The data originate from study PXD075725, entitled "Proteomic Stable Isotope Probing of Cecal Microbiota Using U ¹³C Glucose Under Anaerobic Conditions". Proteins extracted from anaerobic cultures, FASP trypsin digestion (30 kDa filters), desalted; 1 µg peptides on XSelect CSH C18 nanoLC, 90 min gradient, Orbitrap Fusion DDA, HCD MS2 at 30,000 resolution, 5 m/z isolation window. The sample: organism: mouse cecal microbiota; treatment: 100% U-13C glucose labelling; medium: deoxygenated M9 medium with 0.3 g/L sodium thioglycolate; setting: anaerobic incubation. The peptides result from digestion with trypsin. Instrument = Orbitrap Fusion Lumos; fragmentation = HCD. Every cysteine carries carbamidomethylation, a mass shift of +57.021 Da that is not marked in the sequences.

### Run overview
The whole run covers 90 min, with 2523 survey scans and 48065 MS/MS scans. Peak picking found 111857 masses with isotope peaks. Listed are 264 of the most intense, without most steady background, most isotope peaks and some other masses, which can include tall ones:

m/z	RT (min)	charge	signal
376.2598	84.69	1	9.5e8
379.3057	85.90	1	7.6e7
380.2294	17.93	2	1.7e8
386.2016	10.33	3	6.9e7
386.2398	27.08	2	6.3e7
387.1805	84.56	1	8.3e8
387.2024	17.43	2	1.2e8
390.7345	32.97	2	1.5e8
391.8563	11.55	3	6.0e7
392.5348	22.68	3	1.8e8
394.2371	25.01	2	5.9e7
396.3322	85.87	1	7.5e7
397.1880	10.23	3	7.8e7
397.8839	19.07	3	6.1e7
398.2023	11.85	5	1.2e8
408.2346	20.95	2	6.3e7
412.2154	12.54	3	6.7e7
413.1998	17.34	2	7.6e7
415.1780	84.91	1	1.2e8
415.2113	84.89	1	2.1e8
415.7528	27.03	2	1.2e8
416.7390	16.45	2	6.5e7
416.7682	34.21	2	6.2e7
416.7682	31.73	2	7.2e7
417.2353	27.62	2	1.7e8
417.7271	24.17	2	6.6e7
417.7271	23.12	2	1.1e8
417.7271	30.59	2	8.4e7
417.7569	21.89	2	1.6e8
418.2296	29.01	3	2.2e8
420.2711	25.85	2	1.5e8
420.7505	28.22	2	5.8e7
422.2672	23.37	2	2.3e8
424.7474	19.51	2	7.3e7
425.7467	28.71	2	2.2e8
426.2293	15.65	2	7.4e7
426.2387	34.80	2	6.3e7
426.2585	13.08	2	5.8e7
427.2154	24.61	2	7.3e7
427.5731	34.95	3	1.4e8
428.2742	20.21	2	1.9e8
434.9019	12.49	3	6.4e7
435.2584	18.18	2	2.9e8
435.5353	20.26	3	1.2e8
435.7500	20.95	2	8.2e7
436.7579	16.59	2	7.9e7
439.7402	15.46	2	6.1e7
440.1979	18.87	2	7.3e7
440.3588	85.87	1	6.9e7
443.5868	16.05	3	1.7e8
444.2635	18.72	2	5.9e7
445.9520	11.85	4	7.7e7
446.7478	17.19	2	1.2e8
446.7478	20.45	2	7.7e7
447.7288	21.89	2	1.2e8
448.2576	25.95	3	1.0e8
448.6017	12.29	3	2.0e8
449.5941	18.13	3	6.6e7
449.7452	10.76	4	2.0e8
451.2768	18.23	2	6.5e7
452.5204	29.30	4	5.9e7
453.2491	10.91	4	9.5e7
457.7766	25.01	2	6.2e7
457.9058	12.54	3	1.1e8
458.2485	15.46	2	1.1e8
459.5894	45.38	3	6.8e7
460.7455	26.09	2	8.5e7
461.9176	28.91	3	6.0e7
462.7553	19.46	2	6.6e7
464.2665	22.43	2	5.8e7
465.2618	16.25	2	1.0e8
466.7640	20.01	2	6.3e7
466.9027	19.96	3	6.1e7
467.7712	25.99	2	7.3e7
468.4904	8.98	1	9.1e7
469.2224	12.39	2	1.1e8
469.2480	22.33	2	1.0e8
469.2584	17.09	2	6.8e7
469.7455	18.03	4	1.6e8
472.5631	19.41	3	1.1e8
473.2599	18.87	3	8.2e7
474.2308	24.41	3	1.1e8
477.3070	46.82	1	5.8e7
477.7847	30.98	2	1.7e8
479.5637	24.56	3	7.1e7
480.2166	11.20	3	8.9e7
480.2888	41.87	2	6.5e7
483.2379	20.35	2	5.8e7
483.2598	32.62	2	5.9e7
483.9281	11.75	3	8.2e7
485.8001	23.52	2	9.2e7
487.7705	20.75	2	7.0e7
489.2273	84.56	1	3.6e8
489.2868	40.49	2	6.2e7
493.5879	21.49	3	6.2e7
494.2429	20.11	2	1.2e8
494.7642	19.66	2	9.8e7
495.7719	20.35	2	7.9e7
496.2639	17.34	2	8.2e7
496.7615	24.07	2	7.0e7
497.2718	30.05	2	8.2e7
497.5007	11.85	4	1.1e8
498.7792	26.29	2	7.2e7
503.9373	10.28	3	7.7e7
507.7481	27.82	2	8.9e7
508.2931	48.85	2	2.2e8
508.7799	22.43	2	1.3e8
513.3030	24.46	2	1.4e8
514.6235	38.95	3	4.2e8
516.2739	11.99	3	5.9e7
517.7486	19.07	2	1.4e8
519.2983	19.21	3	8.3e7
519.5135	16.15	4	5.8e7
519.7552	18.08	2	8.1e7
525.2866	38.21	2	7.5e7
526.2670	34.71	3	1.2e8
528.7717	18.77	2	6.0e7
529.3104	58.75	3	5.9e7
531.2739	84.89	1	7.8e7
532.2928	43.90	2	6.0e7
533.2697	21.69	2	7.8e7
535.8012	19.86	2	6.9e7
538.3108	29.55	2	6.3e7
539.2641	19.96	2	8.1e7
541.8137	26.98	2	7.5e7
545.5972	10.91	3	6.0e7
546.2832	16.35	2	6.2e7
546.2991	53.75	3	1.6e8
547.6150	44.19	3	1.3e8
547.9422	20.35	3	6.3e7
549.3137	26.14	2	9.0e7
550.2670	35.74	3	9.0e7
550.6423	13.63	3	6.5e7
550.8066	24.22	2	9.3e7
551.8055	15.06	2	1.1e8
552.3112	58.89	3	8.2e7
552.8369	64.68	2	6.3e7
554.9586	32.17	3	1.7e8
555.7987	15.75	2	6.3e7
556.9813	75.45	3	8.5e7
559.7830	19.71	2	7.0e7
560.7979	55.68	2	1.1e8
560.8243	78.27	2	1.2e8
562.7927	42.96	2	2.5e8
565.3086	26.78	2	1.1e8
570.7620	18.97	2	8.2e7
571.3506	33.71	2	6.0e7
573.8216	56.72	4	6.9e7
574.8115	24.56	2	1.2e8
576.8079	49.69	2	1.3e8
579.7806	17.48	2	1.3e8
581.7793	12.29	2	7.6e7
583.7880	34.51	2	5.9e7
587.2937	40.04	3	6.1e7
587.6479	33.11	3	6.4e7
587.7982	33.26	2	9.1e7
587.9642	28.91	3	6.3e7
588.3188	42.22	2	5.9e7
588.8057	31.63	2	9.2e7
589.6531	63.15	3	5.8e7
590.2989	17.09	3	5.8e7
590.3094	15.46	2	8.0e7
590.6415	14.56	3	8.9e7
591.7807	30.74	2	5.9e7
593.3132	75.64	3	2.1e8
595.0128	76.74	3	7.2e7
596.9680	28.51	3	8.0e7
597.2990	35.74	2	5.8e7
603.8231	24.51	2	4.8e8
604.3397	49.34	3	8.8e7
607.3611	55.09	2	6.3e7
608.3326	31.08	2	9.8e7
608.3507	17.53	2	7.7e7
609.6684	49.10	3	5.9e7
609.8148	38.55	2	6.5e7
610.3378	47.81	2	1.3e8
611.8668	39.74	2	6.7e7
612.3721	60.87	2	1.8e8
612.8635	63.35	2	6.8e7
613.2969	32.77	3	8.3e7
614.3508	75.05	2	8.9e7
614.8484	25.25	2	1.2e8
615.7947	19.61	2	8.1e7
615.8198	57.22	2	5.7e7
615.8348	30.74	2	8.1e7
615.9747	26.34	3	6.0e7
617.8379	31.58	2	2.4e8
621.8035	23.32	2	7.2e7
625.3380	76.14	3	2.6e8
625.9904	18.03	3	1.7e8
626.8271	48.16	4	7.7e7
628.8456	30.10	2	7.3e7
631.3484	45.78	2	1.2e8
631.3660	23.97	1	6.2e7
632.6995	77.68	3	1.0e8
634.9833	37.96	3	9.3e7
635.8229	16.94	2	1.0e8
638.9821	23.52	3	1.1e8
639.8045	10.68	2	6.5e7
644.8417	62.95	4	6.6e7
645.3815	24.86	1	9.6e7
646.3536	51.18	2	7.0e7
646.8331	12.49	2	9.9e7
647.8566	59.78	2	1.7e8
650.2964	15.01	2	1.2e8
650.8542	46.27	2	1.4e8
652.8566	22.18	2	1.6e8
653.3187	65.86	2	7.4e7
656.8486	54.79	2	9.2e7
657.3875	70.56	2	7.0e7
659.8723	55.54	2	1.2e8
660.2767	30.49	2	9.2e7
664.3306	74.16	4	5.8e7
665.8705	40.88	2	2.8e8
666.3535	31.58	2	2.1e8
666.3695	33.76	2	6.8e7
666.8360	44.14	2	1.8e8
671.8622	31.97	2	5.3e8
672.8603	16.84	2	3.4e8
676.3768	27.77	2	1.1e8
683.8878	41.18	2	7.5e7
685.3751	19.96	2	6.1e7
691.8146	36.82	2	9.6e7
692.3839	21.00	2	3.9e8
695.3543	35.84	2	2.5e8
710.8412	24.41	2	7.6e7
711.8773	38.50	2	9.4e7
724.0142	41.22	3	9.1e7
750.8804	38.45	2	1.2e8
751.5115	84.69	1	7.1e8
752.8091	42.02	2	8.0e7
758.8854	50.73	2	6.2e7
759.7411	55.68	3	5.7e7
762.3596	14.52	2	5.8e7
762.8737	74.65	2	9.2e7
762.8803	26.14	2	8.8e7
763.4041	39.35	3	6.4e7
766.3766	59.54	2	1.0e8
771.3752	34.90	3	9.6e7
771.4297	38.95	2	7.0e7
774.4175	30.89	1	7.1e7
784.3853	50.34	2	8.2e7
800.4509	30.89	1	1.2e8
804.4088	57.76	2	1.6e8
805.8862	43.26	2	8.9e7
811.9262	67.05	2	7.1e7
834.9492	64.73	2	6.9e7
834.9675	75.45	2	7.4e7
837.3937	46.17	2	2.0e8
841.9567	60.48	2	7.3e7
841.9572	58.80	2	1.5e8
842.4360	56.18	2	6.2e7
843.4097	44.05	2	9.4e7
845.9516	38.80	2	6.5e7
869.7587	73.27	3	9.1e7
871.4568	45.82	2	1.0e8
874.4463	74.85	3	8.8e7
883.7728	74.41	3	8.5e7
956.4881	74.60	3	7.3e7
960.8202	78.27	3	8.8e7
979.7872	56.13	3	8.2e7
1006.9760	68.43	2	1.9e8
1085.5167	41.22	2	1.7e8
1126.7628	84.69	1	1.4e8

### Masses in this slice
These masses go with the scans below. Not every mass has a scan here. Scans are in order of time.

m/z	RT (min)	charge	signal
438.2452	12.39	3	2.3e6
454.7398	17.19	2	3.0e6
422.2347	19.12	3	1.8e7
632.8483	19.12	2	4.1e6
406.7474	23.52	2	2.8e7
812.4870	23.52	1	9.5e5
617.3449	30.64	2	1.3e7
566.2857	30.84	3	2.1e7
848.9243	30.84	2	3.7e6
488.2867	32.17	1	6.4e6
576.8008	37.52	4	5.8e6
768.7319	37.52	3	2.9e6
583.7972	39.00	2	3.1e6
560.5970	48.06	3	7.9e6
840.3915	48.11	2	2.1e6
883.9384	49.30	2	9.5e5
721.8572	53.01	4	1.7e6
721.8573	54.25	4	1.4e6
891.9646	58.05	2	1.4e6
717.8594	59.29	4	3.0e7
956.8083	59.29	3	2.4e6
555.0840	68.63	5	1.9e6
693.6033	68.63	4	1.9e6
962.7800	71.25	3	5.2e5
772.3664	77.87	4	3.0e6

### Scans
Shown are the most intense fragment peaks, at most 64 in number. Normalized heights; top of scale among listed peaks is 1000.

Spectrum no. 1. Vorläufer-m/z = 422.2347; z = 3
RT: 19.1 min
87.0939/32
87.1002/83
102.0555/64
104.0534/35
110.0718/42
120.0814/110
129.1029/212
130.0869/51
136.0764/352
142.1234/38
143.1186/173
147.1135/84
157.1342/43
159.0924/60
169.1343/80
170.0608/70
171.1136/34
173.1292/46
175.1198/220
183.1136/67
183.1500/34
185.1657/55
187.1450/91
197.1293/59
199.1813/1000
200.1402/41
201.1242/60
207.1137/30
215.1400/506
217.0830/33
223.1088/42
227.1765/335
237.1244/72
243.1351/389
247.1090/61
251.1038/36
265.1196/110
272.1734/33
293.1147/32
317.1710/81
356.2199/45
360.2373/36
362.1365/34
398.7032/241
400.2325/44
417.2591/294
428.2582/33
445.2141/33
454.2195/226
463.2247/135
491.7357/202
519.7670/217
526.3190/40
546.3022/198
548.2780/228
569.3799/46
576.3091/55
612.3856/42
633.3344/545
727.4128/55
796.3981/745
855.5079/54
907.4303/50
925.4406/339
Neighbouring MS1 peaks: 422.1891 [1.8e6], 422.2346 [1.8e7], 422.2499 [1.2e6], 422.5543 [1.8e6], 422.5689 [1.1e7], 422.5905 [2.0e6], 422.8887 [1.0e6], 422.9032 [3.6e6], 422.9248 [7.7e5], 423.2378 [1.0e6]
Peptide: ILLEYSEGGKR, probability 99%
Interpreted peaks: 102.0555 imm E | 136.0764 imm Y | 175.1198 y1 | 199.1813 a2 | 215.1400 LE-CO internal | 217.0830 SE internal | 223.1088 YS-CO internal | 227.1765 b2 | 243.1351 LE internal | 251.1038 YS internal | 265.1196 EY-CO internal | 293.1147 EY internal | 317.1710 y6++ | 356.2199 LLE internal | 360.2373 y3 | 398.7032 y7++ | 400.2325 y4-NH3 | 417.2591 y4 | 454.2195 y8-H2O++ | 463.2247 y8++ | 519.7670 y9++ | 546.3022 y5 | 576.3091 y10++ | 633.3344 y6 | 796.3981 y7 | 907.4303 y8-H2O | 925.4406 y8

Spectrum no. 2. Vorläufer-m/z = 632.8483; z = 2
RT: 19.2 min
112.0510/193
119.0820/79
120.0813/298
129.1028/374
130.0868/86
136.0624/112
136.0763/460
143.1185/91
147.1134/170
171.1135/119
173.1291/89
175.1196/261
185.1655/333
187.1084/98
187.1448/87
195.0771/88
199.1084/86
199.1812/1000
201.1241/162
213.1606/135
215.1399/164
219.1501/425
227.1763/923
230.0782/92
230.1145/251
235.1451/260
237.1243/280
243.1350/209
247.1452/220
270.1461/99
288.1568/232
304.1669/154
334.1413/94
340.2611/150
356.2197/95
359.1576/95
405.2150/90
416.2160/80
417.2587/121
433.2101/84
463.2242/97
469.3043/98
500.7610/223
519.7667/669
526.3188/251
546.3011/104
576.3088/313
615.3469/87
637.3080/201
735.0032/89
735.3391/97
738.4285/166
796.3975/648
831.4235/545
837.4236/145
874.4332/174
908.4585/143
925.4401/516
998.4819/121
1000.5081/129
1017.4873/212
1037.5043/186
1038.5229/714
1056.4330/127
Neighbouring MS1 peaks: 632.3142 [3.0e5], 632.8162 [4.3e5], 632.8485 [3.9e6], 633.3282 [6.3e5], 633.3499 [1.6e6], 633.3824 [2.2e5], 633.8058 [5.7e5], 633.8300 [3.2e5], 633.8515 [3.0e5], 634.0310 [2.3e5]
The same neutral mass as scan 1, at another charge and at about the same time. Shared peaks include scan 1's y1, y4, y5, y7, y8, y8++, y9++ and y10++.
Peptide: ILLEYSEGGKR, probability 99%
Interpreted peaks: 136.0763 imm Y | 175.1196 y1 | 199.1812 a2 | 215.1399 LE-CO internal | 227.1763 b2 | 243.1350 LE internal | 340.2611 b3 | 356.2197 LLE internal | 417.2587 y4 | 463.2242 y8++ | 469.3043 b4 | 519.7667 y9++ | 546.3011 y5 | 576.3088 y10++ | 796.3975 y7 | 925.4401 y8 | 1038.5229 y9

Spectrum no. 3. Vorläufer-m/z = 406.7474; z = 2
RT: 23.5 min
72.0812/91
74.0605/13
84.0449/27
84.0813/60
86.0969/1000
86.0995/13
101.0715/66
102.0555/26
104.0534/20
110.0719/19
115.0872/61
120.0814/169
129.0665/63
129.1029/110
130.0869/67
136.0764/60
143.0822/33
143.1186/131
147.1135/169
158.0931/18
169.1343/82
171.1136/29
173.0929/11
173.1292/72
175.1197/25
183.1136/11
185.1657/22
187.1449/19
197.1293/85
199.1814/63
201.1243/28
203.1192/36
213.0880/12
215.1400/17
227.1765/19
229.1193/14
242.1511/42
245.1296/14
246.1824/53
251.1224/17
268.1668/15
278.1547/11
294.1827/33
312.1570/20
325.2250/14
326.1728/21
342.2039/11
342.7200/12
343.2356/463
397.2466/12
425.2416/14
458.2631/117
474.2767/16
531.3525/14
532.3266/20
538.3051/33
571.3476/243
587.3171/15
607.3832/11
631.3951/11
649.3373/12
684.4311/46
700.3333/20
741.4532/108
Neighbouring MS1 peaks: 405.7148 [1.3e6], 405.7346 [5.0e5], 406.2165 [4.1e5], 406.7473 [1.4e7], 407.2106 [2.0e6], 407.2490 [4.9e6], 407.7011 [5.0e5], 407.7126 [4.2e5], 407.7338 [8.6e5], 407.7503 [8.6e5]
Peptide: AGILDPVK, probability 99%
Interpreted peaks: 72.0812 imm V | 84.0813 imm K-NH3 | 86.0969 imm L/I | 101.0715 a2 | 129.0665 b2 | 129.1029 y1-H2O | 130.0869 y1-NH3 | 143.1186 GI-CO internal | 147.1135 y1 | 169.1343 PV-CO internal | 171.1136 GI internal | 197.1293 PV internal | 199.1814 IL-CO internal | 201.1243 LD-CO internal | 213.0880 DP internal | 227.1765 IL internal | 229.1193 LD internal | 242.1511 b3 | 246.1824 y2 | 312.1570 DPV internal | 325.2250 y3-H2O | 326.1728 LDP internal | 342.2039 ILD internal | 342.7200 y6++ | 343.2356 y3 | 425.2416 LDPV internal | 458.2631 y4 | 571.3476 y5 | 684.4311 y6 | 741.4532 y7

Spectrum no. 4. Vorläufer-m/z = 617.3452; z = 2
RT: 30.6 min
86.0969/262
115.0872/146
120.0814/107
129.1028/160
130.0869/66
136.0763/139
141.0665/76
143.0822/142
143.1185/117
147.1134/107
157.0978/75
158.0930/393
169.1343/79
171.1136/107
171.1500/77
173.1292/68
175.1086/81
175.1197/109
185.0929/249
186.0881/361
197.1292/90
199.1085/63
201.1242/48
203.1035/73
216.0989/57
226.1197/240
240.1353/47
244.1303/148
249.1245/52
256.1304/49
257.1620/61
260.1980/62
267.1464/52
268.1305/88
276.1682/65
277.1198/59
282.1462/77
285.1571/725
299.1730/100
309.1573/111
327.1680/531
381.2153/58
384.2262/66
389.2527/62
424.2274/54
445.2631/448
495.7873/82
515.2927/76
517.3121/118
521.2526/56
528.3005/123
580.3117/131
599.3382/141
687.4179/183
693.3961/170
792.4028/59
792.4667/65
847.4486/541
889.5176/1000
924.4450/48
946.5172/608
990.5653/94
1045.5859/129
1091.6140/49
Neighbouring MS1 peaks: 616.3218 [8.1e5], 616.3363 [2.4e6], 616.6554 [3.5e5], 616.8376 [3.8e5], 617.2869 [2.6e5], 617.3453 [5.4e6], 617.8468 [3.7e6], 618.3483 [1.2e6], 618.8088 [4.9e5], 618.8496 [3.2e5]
Peptide: AATTPVLAQSFK, probability 99%
Interpreted peaks: 86.0969 imm L/I | 115.0872 a2 | 120.0814 imm F | 129.1028 y1-H2O | 130.0869 y1-NH3 | 143.0822 b2 | 147.1134 y1 | 226.1197 b3-H2O | 244.1303 b3 | 327.1680 b4-H2O | 381.2153 y3 | 445.2631 y8++ | 495.7873 y9++ | 580.3117 y5 | 693.3961 y6 | 792.4667 y7 | 889.5176 y8 | 990.5653 y9 | 1091.6140 y10
Further peaks fit a co-eluting peptide: NAVVCAVQLTR (2+, m/z 615.83): 175.1197 y1 | 186.0881 b2 | 276.1682 y2 | 285.1571 b3 | 384.2262 b4 | 389.2527 y3 | 517.3121 y4 | 687.4179 y6 | 847.4486 y7 | 946.5172 y8 | 1045.5859 y9

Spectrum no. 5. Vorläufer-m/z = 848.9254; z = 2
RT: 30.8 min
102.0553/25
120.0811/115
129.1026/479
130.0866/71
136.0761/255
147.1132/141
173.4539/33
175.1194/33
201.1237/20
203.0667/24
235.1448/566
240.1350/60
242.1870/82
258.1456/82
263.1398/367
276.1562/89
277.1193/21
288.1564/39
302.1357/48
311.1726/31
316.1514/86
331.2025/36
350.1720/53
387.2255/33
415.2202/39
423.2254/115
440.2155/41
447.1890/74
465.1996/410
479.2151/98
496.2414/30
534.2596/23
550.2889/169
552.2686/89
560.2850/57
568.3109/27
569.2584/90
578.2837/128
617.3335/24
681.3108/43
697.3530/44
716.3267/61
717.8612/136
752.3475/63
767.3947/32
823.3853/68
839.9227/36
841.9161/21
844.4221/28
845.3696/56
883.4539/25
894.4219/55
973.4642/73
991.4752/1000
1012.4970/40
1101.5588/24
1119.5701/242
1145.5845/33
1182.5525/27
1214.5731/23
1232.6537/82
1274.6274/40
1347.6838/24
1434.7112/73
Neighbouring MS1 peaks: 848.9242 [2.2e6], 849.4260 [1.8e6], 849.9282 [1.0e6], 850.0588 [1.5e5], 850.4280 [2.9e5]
Peptide: YVSDIKPAAAEEFEK, probability 99%
Interpreted peaks: 102.0553 imm E | 120.0811 imm F | 129.1026 y1-H2O | 130.0866 y1-NH3 | 136.0761 imm Y | 147.1132 y1 | 203.0667 SD internal | 235.1448 a2 | 240.1350 PAA internal | 242.1870 IK internal | 258.1456 y2-H2O | 263.1398 b2 | 276.1562 y2 | 277.1193 EF internal | 302.1357 VSD internal | 311.1726 PAAA internal | 316.1514 SDI internal | 350.1720 b3 | 415.2202 VSDI internal | 423.2254 y3 | 440.2155 PAAAE internal | 447.1890 b4-H2O | 465.1996 b4 | 496.2414 y9++ | 534.2596 y4-H2O | 550.2889 a5 | 552.2686 y4 | 560.2850 y10++ | 569.2584 PAAAEE internal | 578.2837 b5 | 681.3108 y5 | 717.8612 y13++ | 752.3475 y6 | 767.3947 y14++ | 823.3853 y7 | 839.9227 p-H2O++ | 894.4219 y8 | 973.4642 y9-H2O | 991.4752 y9 | 1101.5588 y10-H2O | 1119.5701 y10 | 1145.5845 b11 | 1232.6537 y11 | 1274.6274 b12 | 1347.6838 y12 | 1434.7112 y13

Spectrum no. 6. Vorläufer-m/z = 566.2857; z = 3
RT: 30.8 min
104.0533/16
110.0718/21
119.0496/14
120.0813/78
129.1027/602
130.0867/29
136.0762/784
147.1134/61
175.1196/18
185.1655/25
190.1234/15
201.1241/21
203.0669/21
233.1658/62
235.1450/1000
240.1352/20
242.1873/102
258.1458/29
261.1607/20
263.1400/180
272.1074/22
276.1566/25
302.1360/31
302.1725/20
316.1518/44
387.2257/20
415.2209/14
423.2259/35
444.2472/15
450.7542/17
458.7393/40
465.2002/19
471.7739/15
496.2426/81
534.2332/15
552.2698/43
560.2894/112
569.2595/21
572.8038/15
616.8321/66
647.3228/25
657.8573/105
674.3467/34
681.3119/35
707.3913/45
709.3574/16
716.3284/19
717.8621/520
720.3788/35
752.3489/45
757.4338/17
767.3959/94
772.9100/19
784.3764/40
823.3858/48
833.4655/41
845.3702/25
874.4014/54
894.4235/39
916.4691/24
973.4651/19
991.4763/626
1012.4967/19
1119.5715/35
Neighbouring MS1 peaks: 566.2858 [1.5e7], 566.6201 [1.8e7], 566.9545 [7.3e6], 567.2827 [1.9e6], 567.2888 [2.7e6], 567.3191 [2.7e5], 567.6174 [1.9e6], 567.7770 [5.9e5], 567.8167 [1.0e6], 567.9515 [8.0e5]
Same neutral mass as scan 5, at another charge and at about the same time. Shared peaks include that scan's y7, y8, y9, y9++, y10, y10++, y13++ and y14++.
Peptide: YVSDIKPAAAEEFEK, probability 99%
Interpreted peaks: 120.0813 imm F | 129.1027 y1-H2O | 130.0867 y1-NH3 | 136.0762 imm Y | 147.1134 y1 | 203.0669 SD internal | 235.1450 a2 | 240.1352 PAA internal | 242.1873 IK internal | 258.1458 y2-H2O | 263.1400 b2 | 276.1566 y2 | 302.1360 VSD internal | 316.1518 SDI internal | 415.2209 VSDI internal | 423.2259 y3 | 444.2472 SDIK internal | 465.2002 b4 | 496.2426 y9++ | 552.2698 y4 | 560.2894 y10++ | 569.2595 PAAAEE internal | 616.8321 y11++ | 674.3467 y12++ | 681.3119 y5 | 717.8621 y13++ | 752.3489 y6 | 767.3959 y14++ | 823.3858 y7 | 894.4235 y8 | 973.4651 y9-H2O | 991.4763 y9 | 1119.5715 y10

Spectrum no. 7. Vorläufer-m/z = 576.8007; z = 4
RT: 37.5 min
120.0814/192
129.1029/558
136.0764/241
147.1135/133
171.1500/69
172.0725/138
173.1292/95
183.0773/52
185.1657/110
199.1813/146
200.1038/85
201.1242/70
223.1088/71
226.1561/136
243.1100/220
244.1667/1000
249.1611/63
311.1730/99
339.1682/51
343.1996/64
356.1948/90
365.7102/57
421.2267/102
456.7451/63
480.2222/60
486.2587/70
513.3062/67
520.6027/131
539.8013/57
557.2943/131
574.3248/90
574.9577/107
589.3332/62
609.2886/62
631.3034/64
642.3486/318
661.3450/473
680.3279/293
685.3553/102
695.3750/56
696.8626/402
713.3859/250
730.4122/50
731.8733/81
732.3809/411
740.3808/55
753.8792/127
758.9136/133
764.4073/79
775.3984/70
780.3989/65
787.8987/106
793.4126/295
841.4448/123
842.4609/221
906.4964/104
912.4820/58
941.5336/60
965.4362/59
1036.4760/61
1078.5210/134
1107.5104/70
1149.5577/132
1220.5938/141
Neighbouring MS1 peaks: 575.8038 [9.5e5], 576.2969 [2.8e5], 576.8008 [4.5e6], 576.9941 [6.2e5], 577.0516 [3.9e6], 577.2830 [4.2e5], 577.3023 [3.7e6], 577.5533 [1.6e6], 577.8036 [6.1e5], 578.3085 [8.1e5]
Peptide: GVKLDEAQAAGADHVGGEELIPK, probability 99%
Interpreted peaks: 129.1029 a2 | 147.1135 y1 | 200.1038 AQ internal | 226.1561 y2-H2O | 244.1667 y2 | 421.2267 b8++ | 456.7451 b9++ | 486.2587 KLDE internal | 513.3062 b5 | 539.8013 y10++ | 642.3486 b6 | 661.3450 y13++ | 695.3750 b7-H2O | 696.8626 y14++ | 713.3859 b7 | 731.8733 b15++ | 732.3809 y15++ | 787.8987 y16-NH3++ | 841.4448 b8 | 842.4609 y8 | 912.4820 b9 | 941.5336 y9

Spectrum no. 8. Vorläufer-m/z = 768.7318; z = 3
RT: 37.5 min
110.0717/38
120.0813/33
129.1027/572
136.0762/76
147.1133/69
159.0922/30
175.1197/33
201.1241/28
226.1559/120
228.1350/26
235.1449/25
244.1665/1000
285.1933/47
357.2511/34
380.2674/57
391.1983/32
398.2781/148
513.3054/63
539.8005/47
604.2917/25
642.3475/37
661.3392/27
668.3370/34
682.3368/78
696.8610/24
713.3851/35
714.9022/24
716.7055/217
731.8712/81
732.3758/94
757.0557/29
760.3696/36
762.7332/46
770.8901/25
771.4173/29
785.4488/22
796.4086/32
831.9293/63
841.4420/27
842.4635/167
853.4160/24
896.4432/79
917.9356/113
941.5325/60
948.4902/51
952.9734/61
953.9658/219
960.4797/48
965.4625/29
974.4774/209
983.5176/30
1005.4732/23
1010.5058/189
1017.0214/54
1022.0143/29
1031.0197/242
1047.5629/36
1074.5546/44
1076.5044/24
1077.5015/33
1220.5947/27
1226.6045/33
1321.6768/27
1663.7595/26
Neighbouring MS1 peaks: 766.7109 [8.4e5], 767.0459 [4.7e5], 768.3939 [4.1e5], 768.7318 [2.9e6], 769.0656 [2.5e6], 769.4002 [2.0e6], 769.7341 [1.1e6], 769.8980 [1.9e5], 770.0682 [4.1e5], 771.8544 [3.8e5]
Same neutral mass as scan 7, in a different charge state and at about the same time. Recurring here: scan 7's y1, y2, y8, y9, y10++, y13++, y14++ and y15++.
Peptide: GVKLDEAQAAGADHVGGEELIPK, probability 99%
Interpreted peaks: 110.0717 imm H | 129.1027 a2 | 147.1133 y1 | 226.1559 y2-H2O | 244.1665 y2 | 285.1933 b3 | 357.2511 y3 | 380.2674 b4-H2O | 398.2781 b4 | 513.3054 b5 | 539.8005 y10++ | 642.3475 b6 | 661.3392 y13++ | 682.3368 b14++ | 696.8610 y14++ | 713.3851 b7 | 716.7055 y21+++ | 731.8712 b15++ | 732.3758 y15++ | 762.7332 p-H2O+++ | 785.4488 y7 | 796.4086 y16++ | 831.9293 y17++ | 841.4420 b8 | 842.4635 y8 | 853.4160 b18++ | 896.4432 y18++ | 917.9356 b19++ | 941.5325 y9 | 953.9658 y19++ | 974.4774 b20++ | 983.5176 b10 | 1010.5058 y20++ | 1022.0143 b21-H2O++ | 1031.0197 b21++ | 1074.5546 y21++ | 1226.6045 b13 | 1321.6768 y13

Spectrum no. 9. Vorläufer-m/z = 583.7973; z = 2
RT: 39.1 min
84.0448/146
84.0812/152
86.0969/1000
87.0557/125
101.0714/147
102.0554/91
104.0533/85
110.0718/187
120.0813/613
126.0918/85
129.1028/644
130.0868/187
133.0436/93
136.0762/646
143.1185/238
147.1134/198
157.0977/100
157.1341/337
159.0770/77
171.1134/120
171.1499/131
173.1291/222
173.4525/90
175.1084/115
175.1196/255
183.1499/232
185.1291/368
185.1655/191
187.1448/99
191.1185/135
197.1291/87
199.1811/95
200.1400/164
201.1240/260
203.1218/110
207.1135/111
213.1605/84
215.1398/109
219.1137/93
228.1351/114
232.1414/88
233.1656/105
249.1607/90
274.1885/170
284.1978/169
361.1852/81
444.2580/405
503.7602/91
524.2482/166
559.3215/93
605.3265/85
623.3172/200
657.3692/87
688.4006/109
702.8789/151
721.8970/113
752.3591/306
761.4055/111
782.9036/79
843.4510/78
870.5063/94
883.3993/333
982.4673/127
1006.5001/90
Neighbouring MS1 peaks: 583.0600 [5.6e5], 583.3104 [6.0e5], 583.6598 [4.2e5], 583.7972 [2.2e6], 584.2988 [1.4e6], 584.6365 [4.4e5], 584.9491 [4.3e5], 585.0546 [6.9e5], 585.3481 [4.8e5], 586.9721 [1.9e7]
Peptide: LAVMEVYEGR, probability 99%
Interpreted peaks: 84.0448 imm E-H2O | 86.0969 imm L/I | 102.0554 imm E | 104.0533 imm M | 136.0762 imm Y | 157.1341 a2 | 175.1196 y1 | 185.1291 b2 | 232.1414 y2 | 284.1978 b3 | 361.1852 y3 | 524.2482 y4 | 623.3172 y5 | 752.3591 y6 | 883.3993 y7 | 982.4673 y8

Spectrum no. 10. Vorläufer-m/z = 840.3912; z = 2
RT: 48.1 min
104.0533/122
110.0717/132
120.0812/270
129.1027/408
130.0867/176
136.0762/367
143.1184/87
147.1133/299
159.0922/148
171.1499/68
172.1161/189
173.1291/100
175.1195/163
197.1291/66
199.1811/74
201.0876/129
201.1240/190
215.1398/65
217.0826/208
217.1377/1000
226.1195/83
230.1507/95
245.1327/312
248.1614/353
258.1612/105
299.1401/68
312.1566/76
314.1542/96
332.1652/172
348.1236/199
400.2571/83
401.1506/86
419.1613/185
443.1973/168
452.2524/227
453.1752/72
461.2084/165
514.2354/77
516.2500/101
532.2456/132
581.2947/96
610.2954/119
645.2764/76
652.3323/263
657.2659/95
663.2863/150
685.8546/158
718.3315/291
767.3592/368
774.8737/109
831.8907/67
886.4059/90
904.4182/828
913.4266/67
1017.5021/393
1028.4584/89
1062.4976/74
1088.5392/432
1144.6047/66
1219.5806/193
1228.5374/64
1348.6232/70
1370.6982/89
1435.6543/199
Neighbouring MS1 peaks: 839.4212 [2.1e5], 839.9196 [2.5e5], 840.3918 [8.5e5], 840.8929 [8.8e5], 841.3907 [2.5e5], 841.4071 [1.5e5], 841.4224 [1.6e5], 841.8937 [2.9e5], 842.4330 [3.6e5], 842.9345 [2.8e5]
Peptide: MLSEMAIHDAEGFTK, probability 99%
Interpreted peaks: 104.0533 imm M | 110.0717 imm H | 120.0812 imm F | 129.1027 y1-H2O | 130.0867 y1-NH3 | 147.1133 y1 | 173.1291 LS-CO internal | 201.0876 AE internal | 201.1240 LS internal | 217.0826 SE internal | 217.1377 a2 | 230.1507 y2-H2O | 245.1327 b2 | 248.1614 y2 | 314.1542 b3-H2O | 332.1652 b3 | 348.1236 SEM internal | 419.1613 SEMA internal | 443.1973 b4-H2O | 452.2524 y4 | 453.1752 HDAE internal | 461.2084 b4 | 581.2947 y5 | 610.2954 y11++ | 645.2764 b6-H2O | 652.3323 y6 | 663.2863 b6 | 718.3315 y13++ | 767.3592 y7 | 774.8737 y14++ | 886.4059 y8-H2O | 904.4182 y8 | 913.4266 b8 | 1017.5021 y9 | 1028.4584 b9 | 1088.5392 y10 | 1219.5806 y11 | 1228.5374 b11 | 1348.6232 y12 | 1435.6543 y13

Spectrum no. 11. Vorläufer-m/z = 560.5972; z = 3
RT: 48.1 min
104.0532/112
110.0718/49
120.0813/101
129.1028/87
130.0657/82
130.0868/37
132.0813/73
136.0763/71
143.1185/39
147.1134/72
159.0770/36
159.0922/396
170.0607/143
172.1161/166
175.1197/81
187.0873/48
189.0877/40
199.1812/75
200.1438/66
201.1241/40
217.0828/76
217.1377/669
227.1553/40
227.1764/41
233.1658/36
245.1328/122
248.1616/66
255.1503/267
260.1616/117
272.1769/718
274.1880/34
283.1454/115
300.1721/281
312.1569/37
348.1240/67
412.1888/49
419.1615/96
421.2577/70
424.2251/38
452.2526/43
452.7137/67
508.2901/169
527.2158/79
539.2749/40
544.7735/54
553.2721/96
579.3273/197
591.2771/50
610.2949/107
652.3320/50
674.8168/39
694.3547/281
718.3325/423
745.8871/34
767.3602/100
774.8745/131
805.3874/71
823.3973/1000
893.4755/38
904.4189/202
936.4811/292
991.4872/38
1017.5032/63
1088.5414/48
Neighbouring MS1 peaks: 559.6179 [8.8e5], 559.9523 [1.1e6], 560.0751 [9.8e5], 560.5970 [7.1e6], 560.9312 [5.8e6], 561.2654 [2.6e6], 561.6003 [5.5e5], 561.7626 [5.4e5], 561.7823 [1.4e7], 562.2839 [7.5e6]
The same neutral mass as scan 10, at another charge and at about the same time. Recurring here: scan 10's y6, y7, y8, y9, y10, y11++, y13++ and y14++.
Peptide: MLSEMAIHDAEGFTK, probability 99%
Interpreted peaks: 104.0532 imm M | 110.0718 imm H | 120.0813 imm F | 129.1028 y1-H2O | 130.0868 y1-NH3 | 147.1134 y1 | 217.1377 a2 | 245.1328 b2 | 248.1616 y2 | 348.1240 SEM internal | 419.1615 SEMA internal | 452.2526 y4 | 452.7137 y8++ | 544.7735 y10++ | 610.2949 y11++ | 652.3320 y6 | 674.8168 y12++ | 718.3325 y13++ | 767.3602 y7 | 774.8745 y14++ | 904.4189 y8 | 1017.5032 y9 | 1088.5414 y10

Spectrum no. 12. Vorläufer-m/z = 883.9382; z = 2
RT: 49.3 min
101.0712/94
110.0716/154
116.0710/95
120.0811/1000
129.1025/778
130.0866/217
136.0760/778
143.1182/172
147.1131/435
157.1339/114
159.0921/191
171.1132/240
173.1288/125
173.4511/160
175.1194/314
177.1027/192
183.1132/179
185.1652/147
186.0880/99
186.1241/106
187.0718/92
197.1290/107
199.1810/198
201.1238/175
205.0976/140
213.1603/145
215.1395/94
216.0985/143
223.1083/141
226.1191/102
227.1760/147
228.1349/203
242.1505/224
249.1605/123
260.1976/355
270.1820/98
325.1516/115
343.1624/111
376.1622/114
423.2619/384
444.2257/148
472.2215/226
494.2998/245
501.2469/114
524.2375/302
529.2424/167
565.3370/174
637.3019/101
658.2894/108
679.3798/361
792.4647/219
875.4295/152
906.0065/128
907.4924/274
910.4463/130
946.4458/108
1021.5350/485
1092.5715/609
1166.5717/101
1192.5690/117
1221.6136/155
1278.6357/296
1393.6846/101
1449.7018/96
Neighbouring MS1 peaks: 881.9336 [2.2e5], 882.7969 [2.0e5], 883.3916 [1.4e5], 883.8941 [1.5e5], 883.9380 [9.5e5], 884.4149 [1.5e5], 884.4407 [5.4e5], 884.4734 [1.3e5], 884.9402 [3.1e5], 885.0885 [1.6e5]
Peptide: IGFGNGEANDINAAYLK, probability 99%
Interpreted peaks: 120.0811 imm F | 129.1025 y1-H2O | 130.0866 y1-NH3 | 136.0760 imm Y | 143.1182 a2 | 147.1131 y1 | 171.1132 b2 | 177.1027 GF-CO internal | 186.0880 AN internal | 187.0718 GE internal | 205.0976 GF internal | 228.1349 IN internal | 260.1976 y2 | 343.1624 NDI internal | 376.1622 GFGN internal | 423.2619 y3 | 472.2215 b5-NH3 | 494.2998 y4 | 529.2424 b6-NH3 | 565.3370 y5 | 658.2894 b7-NH3 | 679.3798 y6 | 792.4647 y7 | 875.4295 p-NH3++ | 907.4924 y8 | 1021.5350 y9 | 1092.5715 y10 | 1221.6136 y11 | 1278.6357 y12 | 1449.7018 y14

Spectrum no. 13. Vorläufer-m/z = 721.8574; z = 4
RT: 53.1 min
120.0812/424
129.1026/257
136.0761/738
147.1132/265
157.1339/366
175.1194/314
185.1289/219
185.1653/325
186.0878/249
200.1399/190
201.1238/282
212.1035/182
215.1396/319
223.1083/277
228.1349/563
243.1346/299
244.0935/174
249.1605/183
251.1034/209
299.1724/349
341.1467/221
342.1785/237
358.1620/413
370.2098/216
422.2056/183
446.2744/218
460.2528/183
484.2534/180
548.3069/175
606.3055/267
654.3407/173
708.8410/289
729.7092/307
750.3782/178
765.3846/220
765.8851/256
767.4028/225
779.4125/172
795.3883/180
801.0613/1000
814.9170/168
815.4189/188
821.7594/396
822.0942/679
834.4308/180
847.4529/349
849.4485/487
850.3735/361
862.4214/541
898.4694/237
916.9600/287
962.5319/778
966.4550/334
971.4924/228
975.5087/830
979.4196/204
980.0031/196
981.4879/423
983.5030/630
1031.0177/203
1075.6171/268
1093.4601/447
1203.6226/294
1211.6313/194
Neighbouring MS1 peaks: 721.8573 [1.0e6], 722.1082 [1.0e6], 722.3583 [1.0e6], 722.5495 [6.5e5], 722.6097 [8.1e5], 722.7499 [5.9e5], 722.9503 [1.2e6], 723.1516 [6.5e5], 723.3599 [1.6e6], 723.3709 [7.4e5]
Peptide: ALNANPNEVEGFVIGGHGDTTM(+15.99)IPMKR, probability 50%; else ALNANPNEVEGFVIGGHGDTTMIPM(+15.99)KR, probability 35%
Interpreted peaks (first sequence): 120.0812 imm F | 157.1339 a2 | 175.1194 y1 | 185.1289 b2 | 228.1349 IGG internal | 299.1724 b3 | 341.1467 PNE internal | 358.1620 EVE internal | 370.2098 b4 | 484.2534 b5 | 708.8410 y13++ | 765.3846 y14++ | 765.8851 y14++ 13C | 801.0613 y22+++ | 814.9170 y15++ | 815.4189 y15++ 13C | 916.9600 y17++ | 975.5087 y8-H2O | 981.4879 y18++ | 1031.0177 y19++

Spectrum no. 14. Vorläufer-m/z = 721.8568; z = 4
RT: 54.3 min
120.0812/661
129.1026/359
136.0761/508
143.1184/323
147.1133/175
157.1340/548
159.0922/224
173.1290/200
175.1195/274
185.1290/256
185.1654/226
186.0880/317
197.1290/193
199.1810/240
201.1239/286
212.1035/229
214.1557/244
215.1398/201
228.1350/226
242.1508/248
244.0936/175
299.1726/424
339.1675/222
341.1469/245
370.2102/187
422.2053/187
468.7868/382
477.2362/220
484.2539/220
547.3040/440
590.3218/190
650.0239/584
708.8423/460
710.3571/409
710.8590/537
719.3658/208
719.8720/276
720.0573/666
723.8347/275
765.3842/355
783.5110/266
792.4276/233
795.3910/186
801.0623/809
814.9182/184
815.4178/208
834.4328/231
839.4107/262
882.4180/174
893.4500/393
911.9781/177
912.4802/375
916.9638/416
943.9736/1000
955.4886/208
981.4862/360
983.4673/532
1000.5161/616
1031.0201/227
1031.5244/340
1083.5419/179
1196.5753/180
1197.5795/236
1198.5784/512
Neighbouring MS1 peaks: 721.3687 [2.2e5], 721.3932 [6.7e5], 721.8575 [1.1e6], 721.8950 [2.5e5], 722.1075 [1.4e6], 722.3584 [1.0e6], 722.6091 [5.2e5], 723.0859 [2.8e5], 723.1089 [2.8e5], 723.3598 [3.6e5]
Peptide: ALNANPNEVEGFVIGGHGDTTMIPM(+15.99)KR, probability 85%; else anything else, probability 15%
Interpreted peaks: 120.0812 imm F | 157.1340 a2 | 175.1195 y1 | 185.1290 b2 | 228.1350 IGG internal | 299.1726 b3 | 341.1469 PNE internal | 370.2102 b4 | 484.2539 b5 | 547.3040 y4 | 708.8423 y13++ | 765.3842 y14++ | 801.0623 y22+++ | 814.9182 y15++ | 815.4178 y15++ 13C | 916.9638 y17++ | 981.4862 y18++ | 1031.0201 y19++ | 1031.5244 y19++ 13C

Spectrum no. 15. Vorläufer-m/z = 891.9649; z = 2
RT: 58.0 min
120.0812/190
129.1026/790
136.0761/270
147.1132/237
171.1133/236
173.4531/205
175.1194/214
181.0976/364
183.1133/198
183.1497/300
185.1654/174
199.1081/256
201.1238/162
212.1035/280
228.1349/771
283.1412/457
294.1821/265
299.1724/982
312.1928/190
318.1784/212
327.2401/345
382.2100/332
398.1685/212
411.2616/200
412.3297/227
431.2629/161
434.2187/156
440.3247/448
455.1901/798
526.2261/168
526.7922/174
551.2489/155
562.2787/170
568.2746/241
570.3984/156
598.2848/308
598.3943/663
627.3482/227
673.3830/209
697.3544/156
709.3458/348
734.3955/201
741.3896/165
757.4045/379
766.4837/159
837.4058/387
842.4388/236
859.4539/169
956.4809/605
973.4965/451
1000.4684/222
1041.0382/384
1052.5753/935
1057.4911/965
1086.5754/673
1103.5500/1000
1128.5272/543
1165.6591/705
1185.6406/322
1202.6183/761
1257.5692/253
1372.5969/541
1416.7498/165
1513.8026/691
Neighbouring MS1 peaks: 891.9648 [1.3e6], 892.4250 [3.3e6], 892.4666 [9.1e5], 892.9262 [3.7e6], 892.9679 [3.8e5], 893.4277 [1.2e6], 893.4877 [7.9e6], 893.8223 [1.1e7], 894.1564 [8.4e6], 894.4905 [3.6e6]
Peptide: VTDPNAVINADELLNGK, probability 99%
Interpreted peaks: 129.1026 y1-H2O | 147.1132 y1 | 183.1133 b2-H2O | 201.1238 b2 | 318.1784 y3 | 431.2629 y4 | 598.2848 b6 | 673.3830 y6 | 697.3544 b7 | 734.3955 y14++ | 842.4388 y16++ | 859.4539 y8 | 973.4965 y9 | 1086.5754 y10 | 1185.6406 y11
Further peaks fit a co-eluting peptide: LNALDEAGYQFQQMR (2+, m/z 892.43): 175.1194 y1 | 228.1349 b2 | 299.1724 b3 | 434.2187 y3 | 562.2787 y4 | 709.3458 y5 | 837.4058 y6 | 1000.4684 y7 | 1057.4911 y8 | 1128.5272 y9 | 1257.5692 y10 | 1372.5969 y11

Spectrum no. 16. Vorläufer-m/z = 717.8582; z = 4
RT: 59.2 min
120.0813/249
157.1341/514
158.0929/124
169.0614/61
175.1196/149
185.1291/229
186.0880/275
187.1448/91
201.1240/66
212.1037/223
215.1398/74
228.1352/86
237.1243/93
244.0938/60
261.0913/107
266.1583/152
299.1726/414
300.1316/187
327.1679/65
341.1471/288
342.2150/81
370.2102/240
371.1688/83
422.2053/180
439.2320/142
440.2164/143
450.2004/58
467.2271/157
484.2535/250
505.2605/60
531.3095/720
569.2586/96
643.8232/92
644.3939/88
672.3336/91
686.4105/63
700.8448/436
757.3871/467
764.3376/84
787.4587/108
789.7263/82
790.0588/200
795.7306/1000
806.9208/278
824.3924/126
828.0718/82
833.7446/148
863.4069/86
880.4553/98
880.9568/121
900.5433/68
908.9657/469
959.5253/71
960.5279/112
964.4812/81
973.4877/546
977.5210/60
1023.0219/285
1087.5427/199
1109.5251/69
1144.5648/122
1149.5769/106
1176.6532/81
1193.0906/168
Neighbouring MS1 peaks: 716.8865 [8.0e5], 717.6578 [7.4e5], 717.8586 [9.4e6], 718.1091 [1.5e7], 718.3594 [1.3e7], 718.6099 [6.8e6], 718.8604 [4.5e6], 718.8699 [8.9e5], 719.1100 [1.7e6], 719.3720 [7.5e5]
Compared with scan 14, the neutral mass is about 15.99 Da lighter. The peaks in common include scan 14's b2, b3, b4, b5 and y1. Shifted by that mass, divided by the ion's charge: that scan's y4 to 531.3095, y13++ to 700.8448, y14++ to 757.3871, y15++ to 806.9208, y17++ to 908.9657.
Peptide: ALNANPNEVEGFVIGGHGDTTMIPMKR, probability 99%
Interpreted peaks: 120.0813 imm F | 157.1341 a2 | 158.0929 y1-NH3 | 175.1196 y1 | 185.1291 b2 | 186.0880 NA internal | 212.1037 NP internal | 228.1352 LN internal | 244.0938 NE internal | 266.1583 y4++ | 299.1726 b3 | 300.1316 NAN internal | 341.1471 PNE internal | 342.2150 a4 | 370.2102 b4 | 440.2164 PNEV internal | 467.2271 b5-NH3 | 484.2535 b5 | 505.2605 y14+++ | 531.3095 y4 | 569.2586 PNEVE internal | 643.8232 y11++ | 644.3939 y5 | 672.3336 y12++ | 700.8448 y13++ | 757.3871 y14++ | 795.7306 y22+++ | 806.9208 y15++ | 824.3924 b8 | 833.7446 y23+++ | 880.4553 y16++ | 880.9568 y16++ 13C | 908.9657 y17++ | 959.5253 y8-H2O | 964.4812 y18-H2O++ | 973.4877 y18++ | 977.5210 y8 | 1023.0219 y19++ | 1087.5427 y20++ | 1109.5251 b11 | 1144.5648 y21++ | 1149.5769 y10 | 1193.0906 y22++

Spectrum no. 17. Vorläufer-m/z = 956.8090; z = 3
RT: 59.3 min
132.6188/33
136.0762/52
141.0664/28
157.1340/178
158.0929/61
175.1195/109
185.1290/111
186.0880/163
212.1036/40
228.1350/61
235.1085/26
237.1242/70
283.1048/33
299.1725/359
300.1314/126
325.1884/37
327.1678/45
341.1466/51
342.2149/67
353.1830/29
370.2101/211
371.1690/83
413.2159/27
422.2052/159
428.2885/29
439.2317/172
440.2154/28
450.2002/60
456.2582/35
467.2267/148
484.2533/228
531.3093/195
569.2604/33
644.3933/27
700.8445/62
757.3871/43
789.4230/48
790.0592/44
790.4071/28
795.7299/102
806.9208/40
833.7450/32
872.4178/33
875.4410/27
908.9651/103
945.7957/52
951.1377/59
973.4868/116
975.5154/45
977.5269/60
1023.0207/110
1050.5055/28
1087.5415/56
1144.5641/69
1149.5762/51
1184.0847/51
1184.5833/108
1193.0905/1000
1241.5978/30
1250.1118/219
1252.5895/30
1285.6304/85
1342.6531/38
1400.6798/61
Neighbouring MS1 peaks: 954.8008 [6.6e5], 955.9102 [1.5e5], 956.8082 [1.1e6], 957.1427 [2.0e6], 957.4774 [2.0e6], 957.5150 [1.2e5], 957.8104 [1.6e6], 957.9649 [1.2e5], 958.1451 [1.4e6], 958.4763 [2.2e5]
The same neutral mass as scan 16, in a different charge state and at about the same time. Shared peaks include scan 16's y14++, y15++, y17++, y18++, y19++, y20++, y21++ and y22++.
Peptide: ALNANPNEVEGFVIGGHGDTTMIPMKR, probability 99%
Interpreted peaks: 157.1340 a2 | 158.0929 y1-NH3 | 175.1195 y1 | 185.1290 b2 | 186.0880 NA internal | 212.1036 NP internal | 228.1350 LN internal | 299.1725 b3 | 300.1314 NAN internal | 341.1466 PNE internal | 342.2149 a4 | 353.1830 b4-NH3 | 370.2101 b4 | 413.2159 LNAN internal | 440.2154 PNEV internal | 456.2582 a5 | 467.2267 b5-NH3 | 484.2533 b5 | 531.3093 y4 | 569.2604 PNEVE internal | 644.3933 y5 | 700.8445 y13++ | 757.3871 y14++ | 806.9208 y15++ | 908.9651 y17++ | 951.1377 p-NH3+++ | 973.4868 y18++ | 977.5269 y8 | 1023.0207 y19++ | 1087.5415 y20++ | 1144.5641 y21++ | 1149.5762 y10 | 1184.0847 y22-H2O++ | 1184.5833 y22-NH3++ | 1193.0905 y22++ | 1241.5978 y23-NH3++ | 1250.1118 y23++ | 1285.6304 y24++ | 1342.6531 y25++ | 1400.6798 y13

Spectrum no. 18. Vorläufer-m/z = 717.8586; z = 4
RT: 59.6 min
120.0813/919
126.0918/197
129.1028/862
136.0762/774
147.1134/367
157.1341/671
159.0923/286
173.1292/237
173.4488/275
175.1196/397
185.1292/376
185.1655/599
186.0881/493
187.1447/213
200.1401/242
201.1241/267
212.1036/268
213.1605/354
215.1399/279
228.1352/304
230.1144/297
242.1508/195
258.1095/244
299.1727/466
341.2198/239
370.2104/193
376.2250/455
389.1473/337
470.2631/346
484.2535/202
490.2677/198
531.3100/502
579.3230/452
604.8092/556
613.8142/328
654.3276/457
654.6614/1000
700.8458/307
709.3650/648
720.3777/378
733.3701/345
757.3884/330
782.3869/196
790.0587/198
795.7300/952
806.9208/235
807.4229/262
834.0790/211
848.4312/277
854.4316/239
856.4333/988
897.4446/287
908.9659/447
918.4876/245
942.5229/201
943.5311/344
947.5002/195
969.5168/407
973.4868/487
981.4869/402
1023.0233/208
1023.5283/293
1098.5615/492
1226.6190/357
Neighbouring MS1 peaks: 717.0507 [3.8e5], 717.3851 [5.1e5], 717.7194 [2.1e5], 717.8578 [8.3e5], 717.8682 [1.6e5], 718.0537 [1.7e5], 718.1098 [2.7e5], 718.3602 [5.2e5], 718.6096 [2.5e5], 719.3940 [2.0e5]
The same neutral mass as scan 17, at another charge and at about the same time. Recurring here: scan 17's y1, y4, y13++, y14++, y15++, y17++, y18++ and y19++.
Peptide: ALNANPNEVEGFVIGGHGDTTMIPMKR, probability 90%
Interpreted peaks: 120.0813 imm F | 157.1341 a2 | 175.1196 y1 | 185.1292 b2 | 228.1352 IGG internal | 299.1727 b3 | 370.2104 b4 | 484.2535 b5 | 531.3100 y4 | 700.8458 y13++ | 757.3884 y14++ | 795.7300 y22+++ | 806.9208 y15++ | 807.4229 y15++ 13C | 908.9659 y17++ | 973.4868 y18++ | 1023.0233 y19++ | 1023.5283 y19++ 13C

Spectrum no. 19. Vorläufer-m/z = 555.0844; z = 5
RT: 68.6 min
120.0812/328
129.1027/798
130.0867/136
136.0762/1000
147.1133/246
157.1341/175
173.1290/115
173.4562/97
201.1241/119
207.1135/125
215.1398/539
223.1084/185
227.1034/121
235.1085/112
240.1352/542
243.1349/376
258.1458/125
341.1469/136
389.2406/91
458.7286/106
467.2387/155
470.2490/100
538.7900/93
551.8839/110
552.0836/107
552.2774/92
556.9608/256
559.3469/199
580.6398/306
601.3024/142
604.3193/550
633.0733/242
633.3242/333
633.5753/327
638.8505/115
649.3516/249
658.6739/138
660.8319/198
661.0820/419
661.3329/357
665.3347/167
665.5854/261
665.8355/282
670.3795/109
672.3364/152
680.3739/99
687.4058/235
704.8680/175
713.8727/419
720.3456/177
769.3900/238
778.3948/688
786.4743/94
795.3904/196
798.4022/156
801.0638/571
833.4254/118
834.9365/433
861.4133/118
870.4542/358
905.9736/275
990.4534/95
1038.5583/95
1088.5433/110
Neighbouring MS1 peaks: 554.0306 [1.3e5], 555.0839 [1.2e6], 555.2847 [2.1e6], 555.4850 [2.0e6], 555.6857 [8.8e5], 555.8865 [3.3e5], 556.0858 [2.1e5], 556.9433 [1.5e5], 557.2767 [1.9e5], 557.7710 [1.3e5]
Peptide: IEKPENSYAALEEMKDHVQGLLEK, probability 99%
Interpreted peaks: 129.1027 y1-H2O | 130.0867 y1-NH3 | 136.0762 imm Y | 147.1133 y1 | 207.1135 YA-CO internal | 215.1398 a2 | 227.1034 PE internal | 235.1085 YA internal | 243.1349 b2 | 258.1458 y2-H2O | 341.1469 PEN internal | 389.2406 y3 | 552.2774 b10++ | 556.9608 y14+++ | 559.3469 y5 | 580.6398 y15+++ | 604.3193 y16+++ | 649.3516 y11++ | 658.6739 y17+++ | 670.3795 y6-NH3 | 687.4058 y6 | 704.8680 y12-H2O++ | 713.8727 y12++ | 769.3900 y13-H2O++ | 778.3948 y13++ | 786.4743 y7 | 798.4022 b7 | 801.0638 y21+++ | 834.9365 y14++ | 870.4542 y15++ | 905.9736 y16++ | 1038.5583 y9

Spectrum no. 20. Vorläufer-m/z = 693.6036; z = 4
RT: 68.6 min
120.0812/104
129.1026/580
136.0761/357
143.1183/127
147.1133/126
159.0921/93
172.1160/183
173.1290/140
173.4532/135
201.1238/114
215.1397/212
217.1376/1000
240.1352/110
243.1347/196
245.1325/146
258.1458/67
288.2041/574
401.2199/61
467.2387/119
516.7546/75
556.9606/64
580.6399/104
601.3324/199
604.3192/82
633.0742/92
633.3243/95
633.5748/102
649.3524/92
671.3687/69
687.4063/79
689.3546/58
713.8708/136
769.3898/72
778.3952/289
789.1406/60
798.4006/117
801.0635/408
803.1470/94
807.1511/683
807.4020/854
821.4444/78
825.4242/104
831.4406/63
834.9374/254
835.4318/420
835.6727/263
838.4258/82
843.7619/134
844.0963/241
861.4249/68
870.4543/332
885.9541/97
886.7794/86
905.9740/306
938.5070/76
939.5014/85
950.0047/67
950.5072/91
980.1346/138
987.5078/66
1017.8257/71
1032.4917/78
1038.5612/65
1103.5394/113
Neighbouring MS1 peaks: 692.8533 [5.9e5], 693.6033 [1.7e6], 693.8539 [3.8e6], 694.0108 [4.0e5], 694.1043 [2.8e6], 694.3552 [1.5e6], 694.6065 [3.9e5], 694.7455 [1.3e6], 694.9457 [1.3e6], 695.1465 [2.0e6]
The same neutral mass as scan 19, in a different charge state and at about the same time. The peaks in common include scan 19's y13++, y14++, y14+++, y15++, y15+++, y16++, y16+++ and y21+++.
Peptide: IEKPENSYAALEEMKDHVQGLLEK, probability 99%
Interpreted peaks: 129.1026 y1-H2O | 136.0761 imm Y | 147.1133 y1 | 215.1397 a2 | 243.1347 b2 | 258.1458 y2-H2O | 516.7546 b9++ | 556.9606 y14+++ | 580.6399 y15+++ | 604.3192 y16+++ | 633.0742 y22++++ | 633.3243 y22++++ 13C | 633.5748 y22++++ 13C2 | 649.3524 y11++ | 687.4063 y6 | 689.3546 p-NH3++++ | 713.8708 y12++ | 769.3898 y13-H2O++ | 778.3952 y13++ | 798.4006 b7 | 801.0635 y21+++ | 834.9374 y14++ | 835.4318 y14++ 13C | 843.7619 y22+++ | 844.0963 y22+++ 13C | 870.4543 y15++ | 886.7794 y23+++ | 905.9740 y16++ | 987.5078 y17++ | 1038.5612 y9 | 1103.5394 b10

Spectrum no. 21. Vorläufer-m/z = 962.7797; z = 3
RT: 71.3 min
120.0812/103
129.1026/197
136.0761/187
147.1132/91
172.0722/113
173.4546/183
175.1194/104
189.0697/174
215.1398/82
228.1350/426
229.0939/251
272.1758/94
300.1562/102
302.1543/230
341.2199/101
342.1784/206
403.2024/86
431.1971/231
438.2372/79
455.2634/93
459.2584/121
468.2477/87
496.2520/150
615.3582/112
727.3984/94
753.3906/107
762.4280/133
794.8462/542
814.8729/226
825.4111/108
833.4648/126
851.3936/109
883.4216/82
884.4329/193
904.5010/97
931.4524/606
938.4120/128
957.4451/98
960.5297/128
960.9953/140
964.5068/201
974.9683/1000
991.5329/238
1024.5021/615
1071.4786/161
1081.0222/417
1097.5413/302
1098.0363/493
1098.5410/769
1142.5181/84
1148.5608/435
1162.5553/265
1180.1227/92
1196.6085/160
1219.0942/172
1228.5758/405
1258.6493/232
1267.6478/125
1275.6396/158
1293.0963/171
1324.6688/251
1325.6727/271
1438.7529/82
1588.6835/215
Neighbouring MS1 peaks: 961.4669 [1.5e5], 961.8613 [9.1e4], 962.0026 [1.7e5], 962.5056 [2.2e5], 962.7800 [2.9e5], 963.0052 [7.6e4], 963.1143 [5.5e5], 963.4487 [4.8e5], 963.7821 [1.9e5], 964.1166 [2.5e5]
Peptide: MGIECTFVSPDASEEELSAAFRPNTK, probability 99%
Interpreted peaks: 120.0812 imm F | 129.1026 y1-H2O | 147.1132 y1 | 189.0697 b2 | 300.1562 GIE internal | 302.1543 b3 | 403.2024 a4 | 431.1971 b4 | 459.2584 y4 | 615.3582 y5 | 762.4280 y6 | 825.4111 y15++ | 833.4648 y7 | 904.5010 y8 | 931.4524 y17++ | 938.4120 b8 | 974.9683 y18++ | 991.5329 y9 | 1024.5021 y19++ | 1098.0363 y20++ | 1098.5410 y20++ 13C | 1148.5608 y21++ | 1228.5758 y22++ | 1293.0963 y23++
Further peaks fit a co-eluting peptide: GVVTELGAVNVMTGVYTGR (2+, m/z 962.00): 175.1194 y1 | 496.2520 y4 | 727.3984 b8 | 753.3906 y7 | 884.4329 y8 | 1097.5413 y10 | 1196.6085 y11 | 1267.6478 y12 | 1324.6688 y13

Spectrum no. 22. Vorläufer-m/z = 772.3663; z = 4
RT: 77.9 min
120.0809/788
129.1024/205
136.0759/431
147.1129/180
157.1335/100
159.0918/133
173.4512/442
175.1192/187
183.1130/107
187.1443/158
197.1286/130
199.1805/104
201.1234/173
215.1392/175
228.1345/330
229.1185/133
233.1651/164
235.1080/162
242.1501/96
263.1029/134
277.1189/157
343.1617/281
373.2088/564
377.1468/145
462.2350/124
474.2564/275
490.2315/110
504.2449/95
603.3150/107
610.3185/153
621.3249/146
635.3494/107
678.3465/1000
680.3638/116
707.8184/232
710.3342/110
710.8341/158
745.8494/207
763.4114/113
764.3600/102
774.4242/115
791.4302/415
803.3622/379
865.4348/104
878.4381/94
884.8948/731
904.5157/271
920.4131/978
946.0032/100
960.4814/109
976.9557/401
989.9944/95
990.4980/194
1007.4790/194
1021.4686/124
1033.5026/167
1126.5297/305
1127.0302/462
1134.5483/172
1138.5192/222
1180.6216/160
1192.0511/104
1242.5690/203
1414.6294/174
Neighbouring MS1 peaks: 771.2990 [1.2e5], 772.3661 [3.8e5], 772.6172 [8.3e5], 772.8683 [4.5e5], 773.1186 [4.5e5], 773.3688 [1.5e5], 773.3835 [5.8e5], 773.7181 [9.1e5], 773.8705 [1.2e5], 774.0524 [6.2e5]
Peptide: LNDFITMGELIAYDALSRNESCGGHFR, probability 99%
Interpreted peaks: 120.0809 imm F | 136.0759 imm Y | 175.1192 y1 | 183.1130 LS-H2O internal | 187.1443 IT-CO internal | 197.1286 IT-H2O internal | 201.1234 LS internal | 215.1392 IT internal | 228.1345 b2 | 235.1080 AY internal | 263.1029 DF internal | 343.1617 b3 | 377.1468 NDF internal | 462.2350 a4 | 490.2315 b4 | 603.3150 b5 | 710.3342 y12++ | 710.8341 y12++ 13C | 745.8494 y13++ | 803.3622 y14++ | 884.8948 y15++ | 920.4131 y16++ | 976.9557 y17++ | 1021.4686 b9 | 1033.5026 y18++ | 1126.5297 y20++ | 1127.0302 y20++ 13C | 1134.5483 b10 | 1192.0511 y21++ | 1242.5690 y22++

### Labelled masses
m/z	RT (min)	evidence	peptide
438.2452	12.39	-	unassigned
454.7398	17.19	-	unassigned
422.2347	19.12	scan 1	ILLEYSEGGKR
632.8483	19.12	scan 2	ILLEYSEGGKR
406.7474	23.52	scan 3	AGILDPVK
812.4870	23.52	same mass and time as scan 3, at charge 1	AGILDPVK
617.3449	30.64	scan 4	AATTPVLAQSFK
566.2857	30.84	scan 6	YVSDIKPAAAEEFEK
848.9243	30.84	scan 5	YVSDIKPAAAEEFEK
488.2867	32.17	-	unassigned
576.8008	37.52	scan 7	GVKLDEAQAAGADHVGGEELIPK
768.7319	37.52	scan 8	GVKLDEAQAAGADHVGGEELIPK
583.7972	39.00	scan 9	LAVMEVYEGR
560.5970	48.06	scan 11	MLSEMAIHDAEGFTK
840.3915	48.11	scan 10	MLSEMAIHDAEGFTK
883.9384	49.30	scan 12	IGFGNGEANDINAAYLK
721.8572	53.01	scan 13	ALNANPNEVEGFVIGGHGDTTM(+15.99)IPMKR (site uncertain)
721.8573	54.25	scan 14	ALNANPNEVEGFVIGGHGDTTMIPM(+15.99)KR
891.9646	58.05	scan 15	VTDPNAVINADELLNGK
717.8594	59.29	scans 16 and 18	ALNANPNEVEGFVIGGHGDTTMIPMKR
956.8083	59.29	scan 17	ALNANPNEVEGFVIGGHGDTTMIPMKR
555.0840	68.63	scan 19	IEKPENSYAALEEMKDHVQGLLEK
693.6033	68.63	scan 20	IEKPENSYAALEEMKDHVQGLLEK
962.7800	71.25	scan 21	MGIECTFVSPDASEEELSAAFRPNTK
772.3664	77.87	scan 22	LNDFITMGELIAYDALSRNESCGGHFR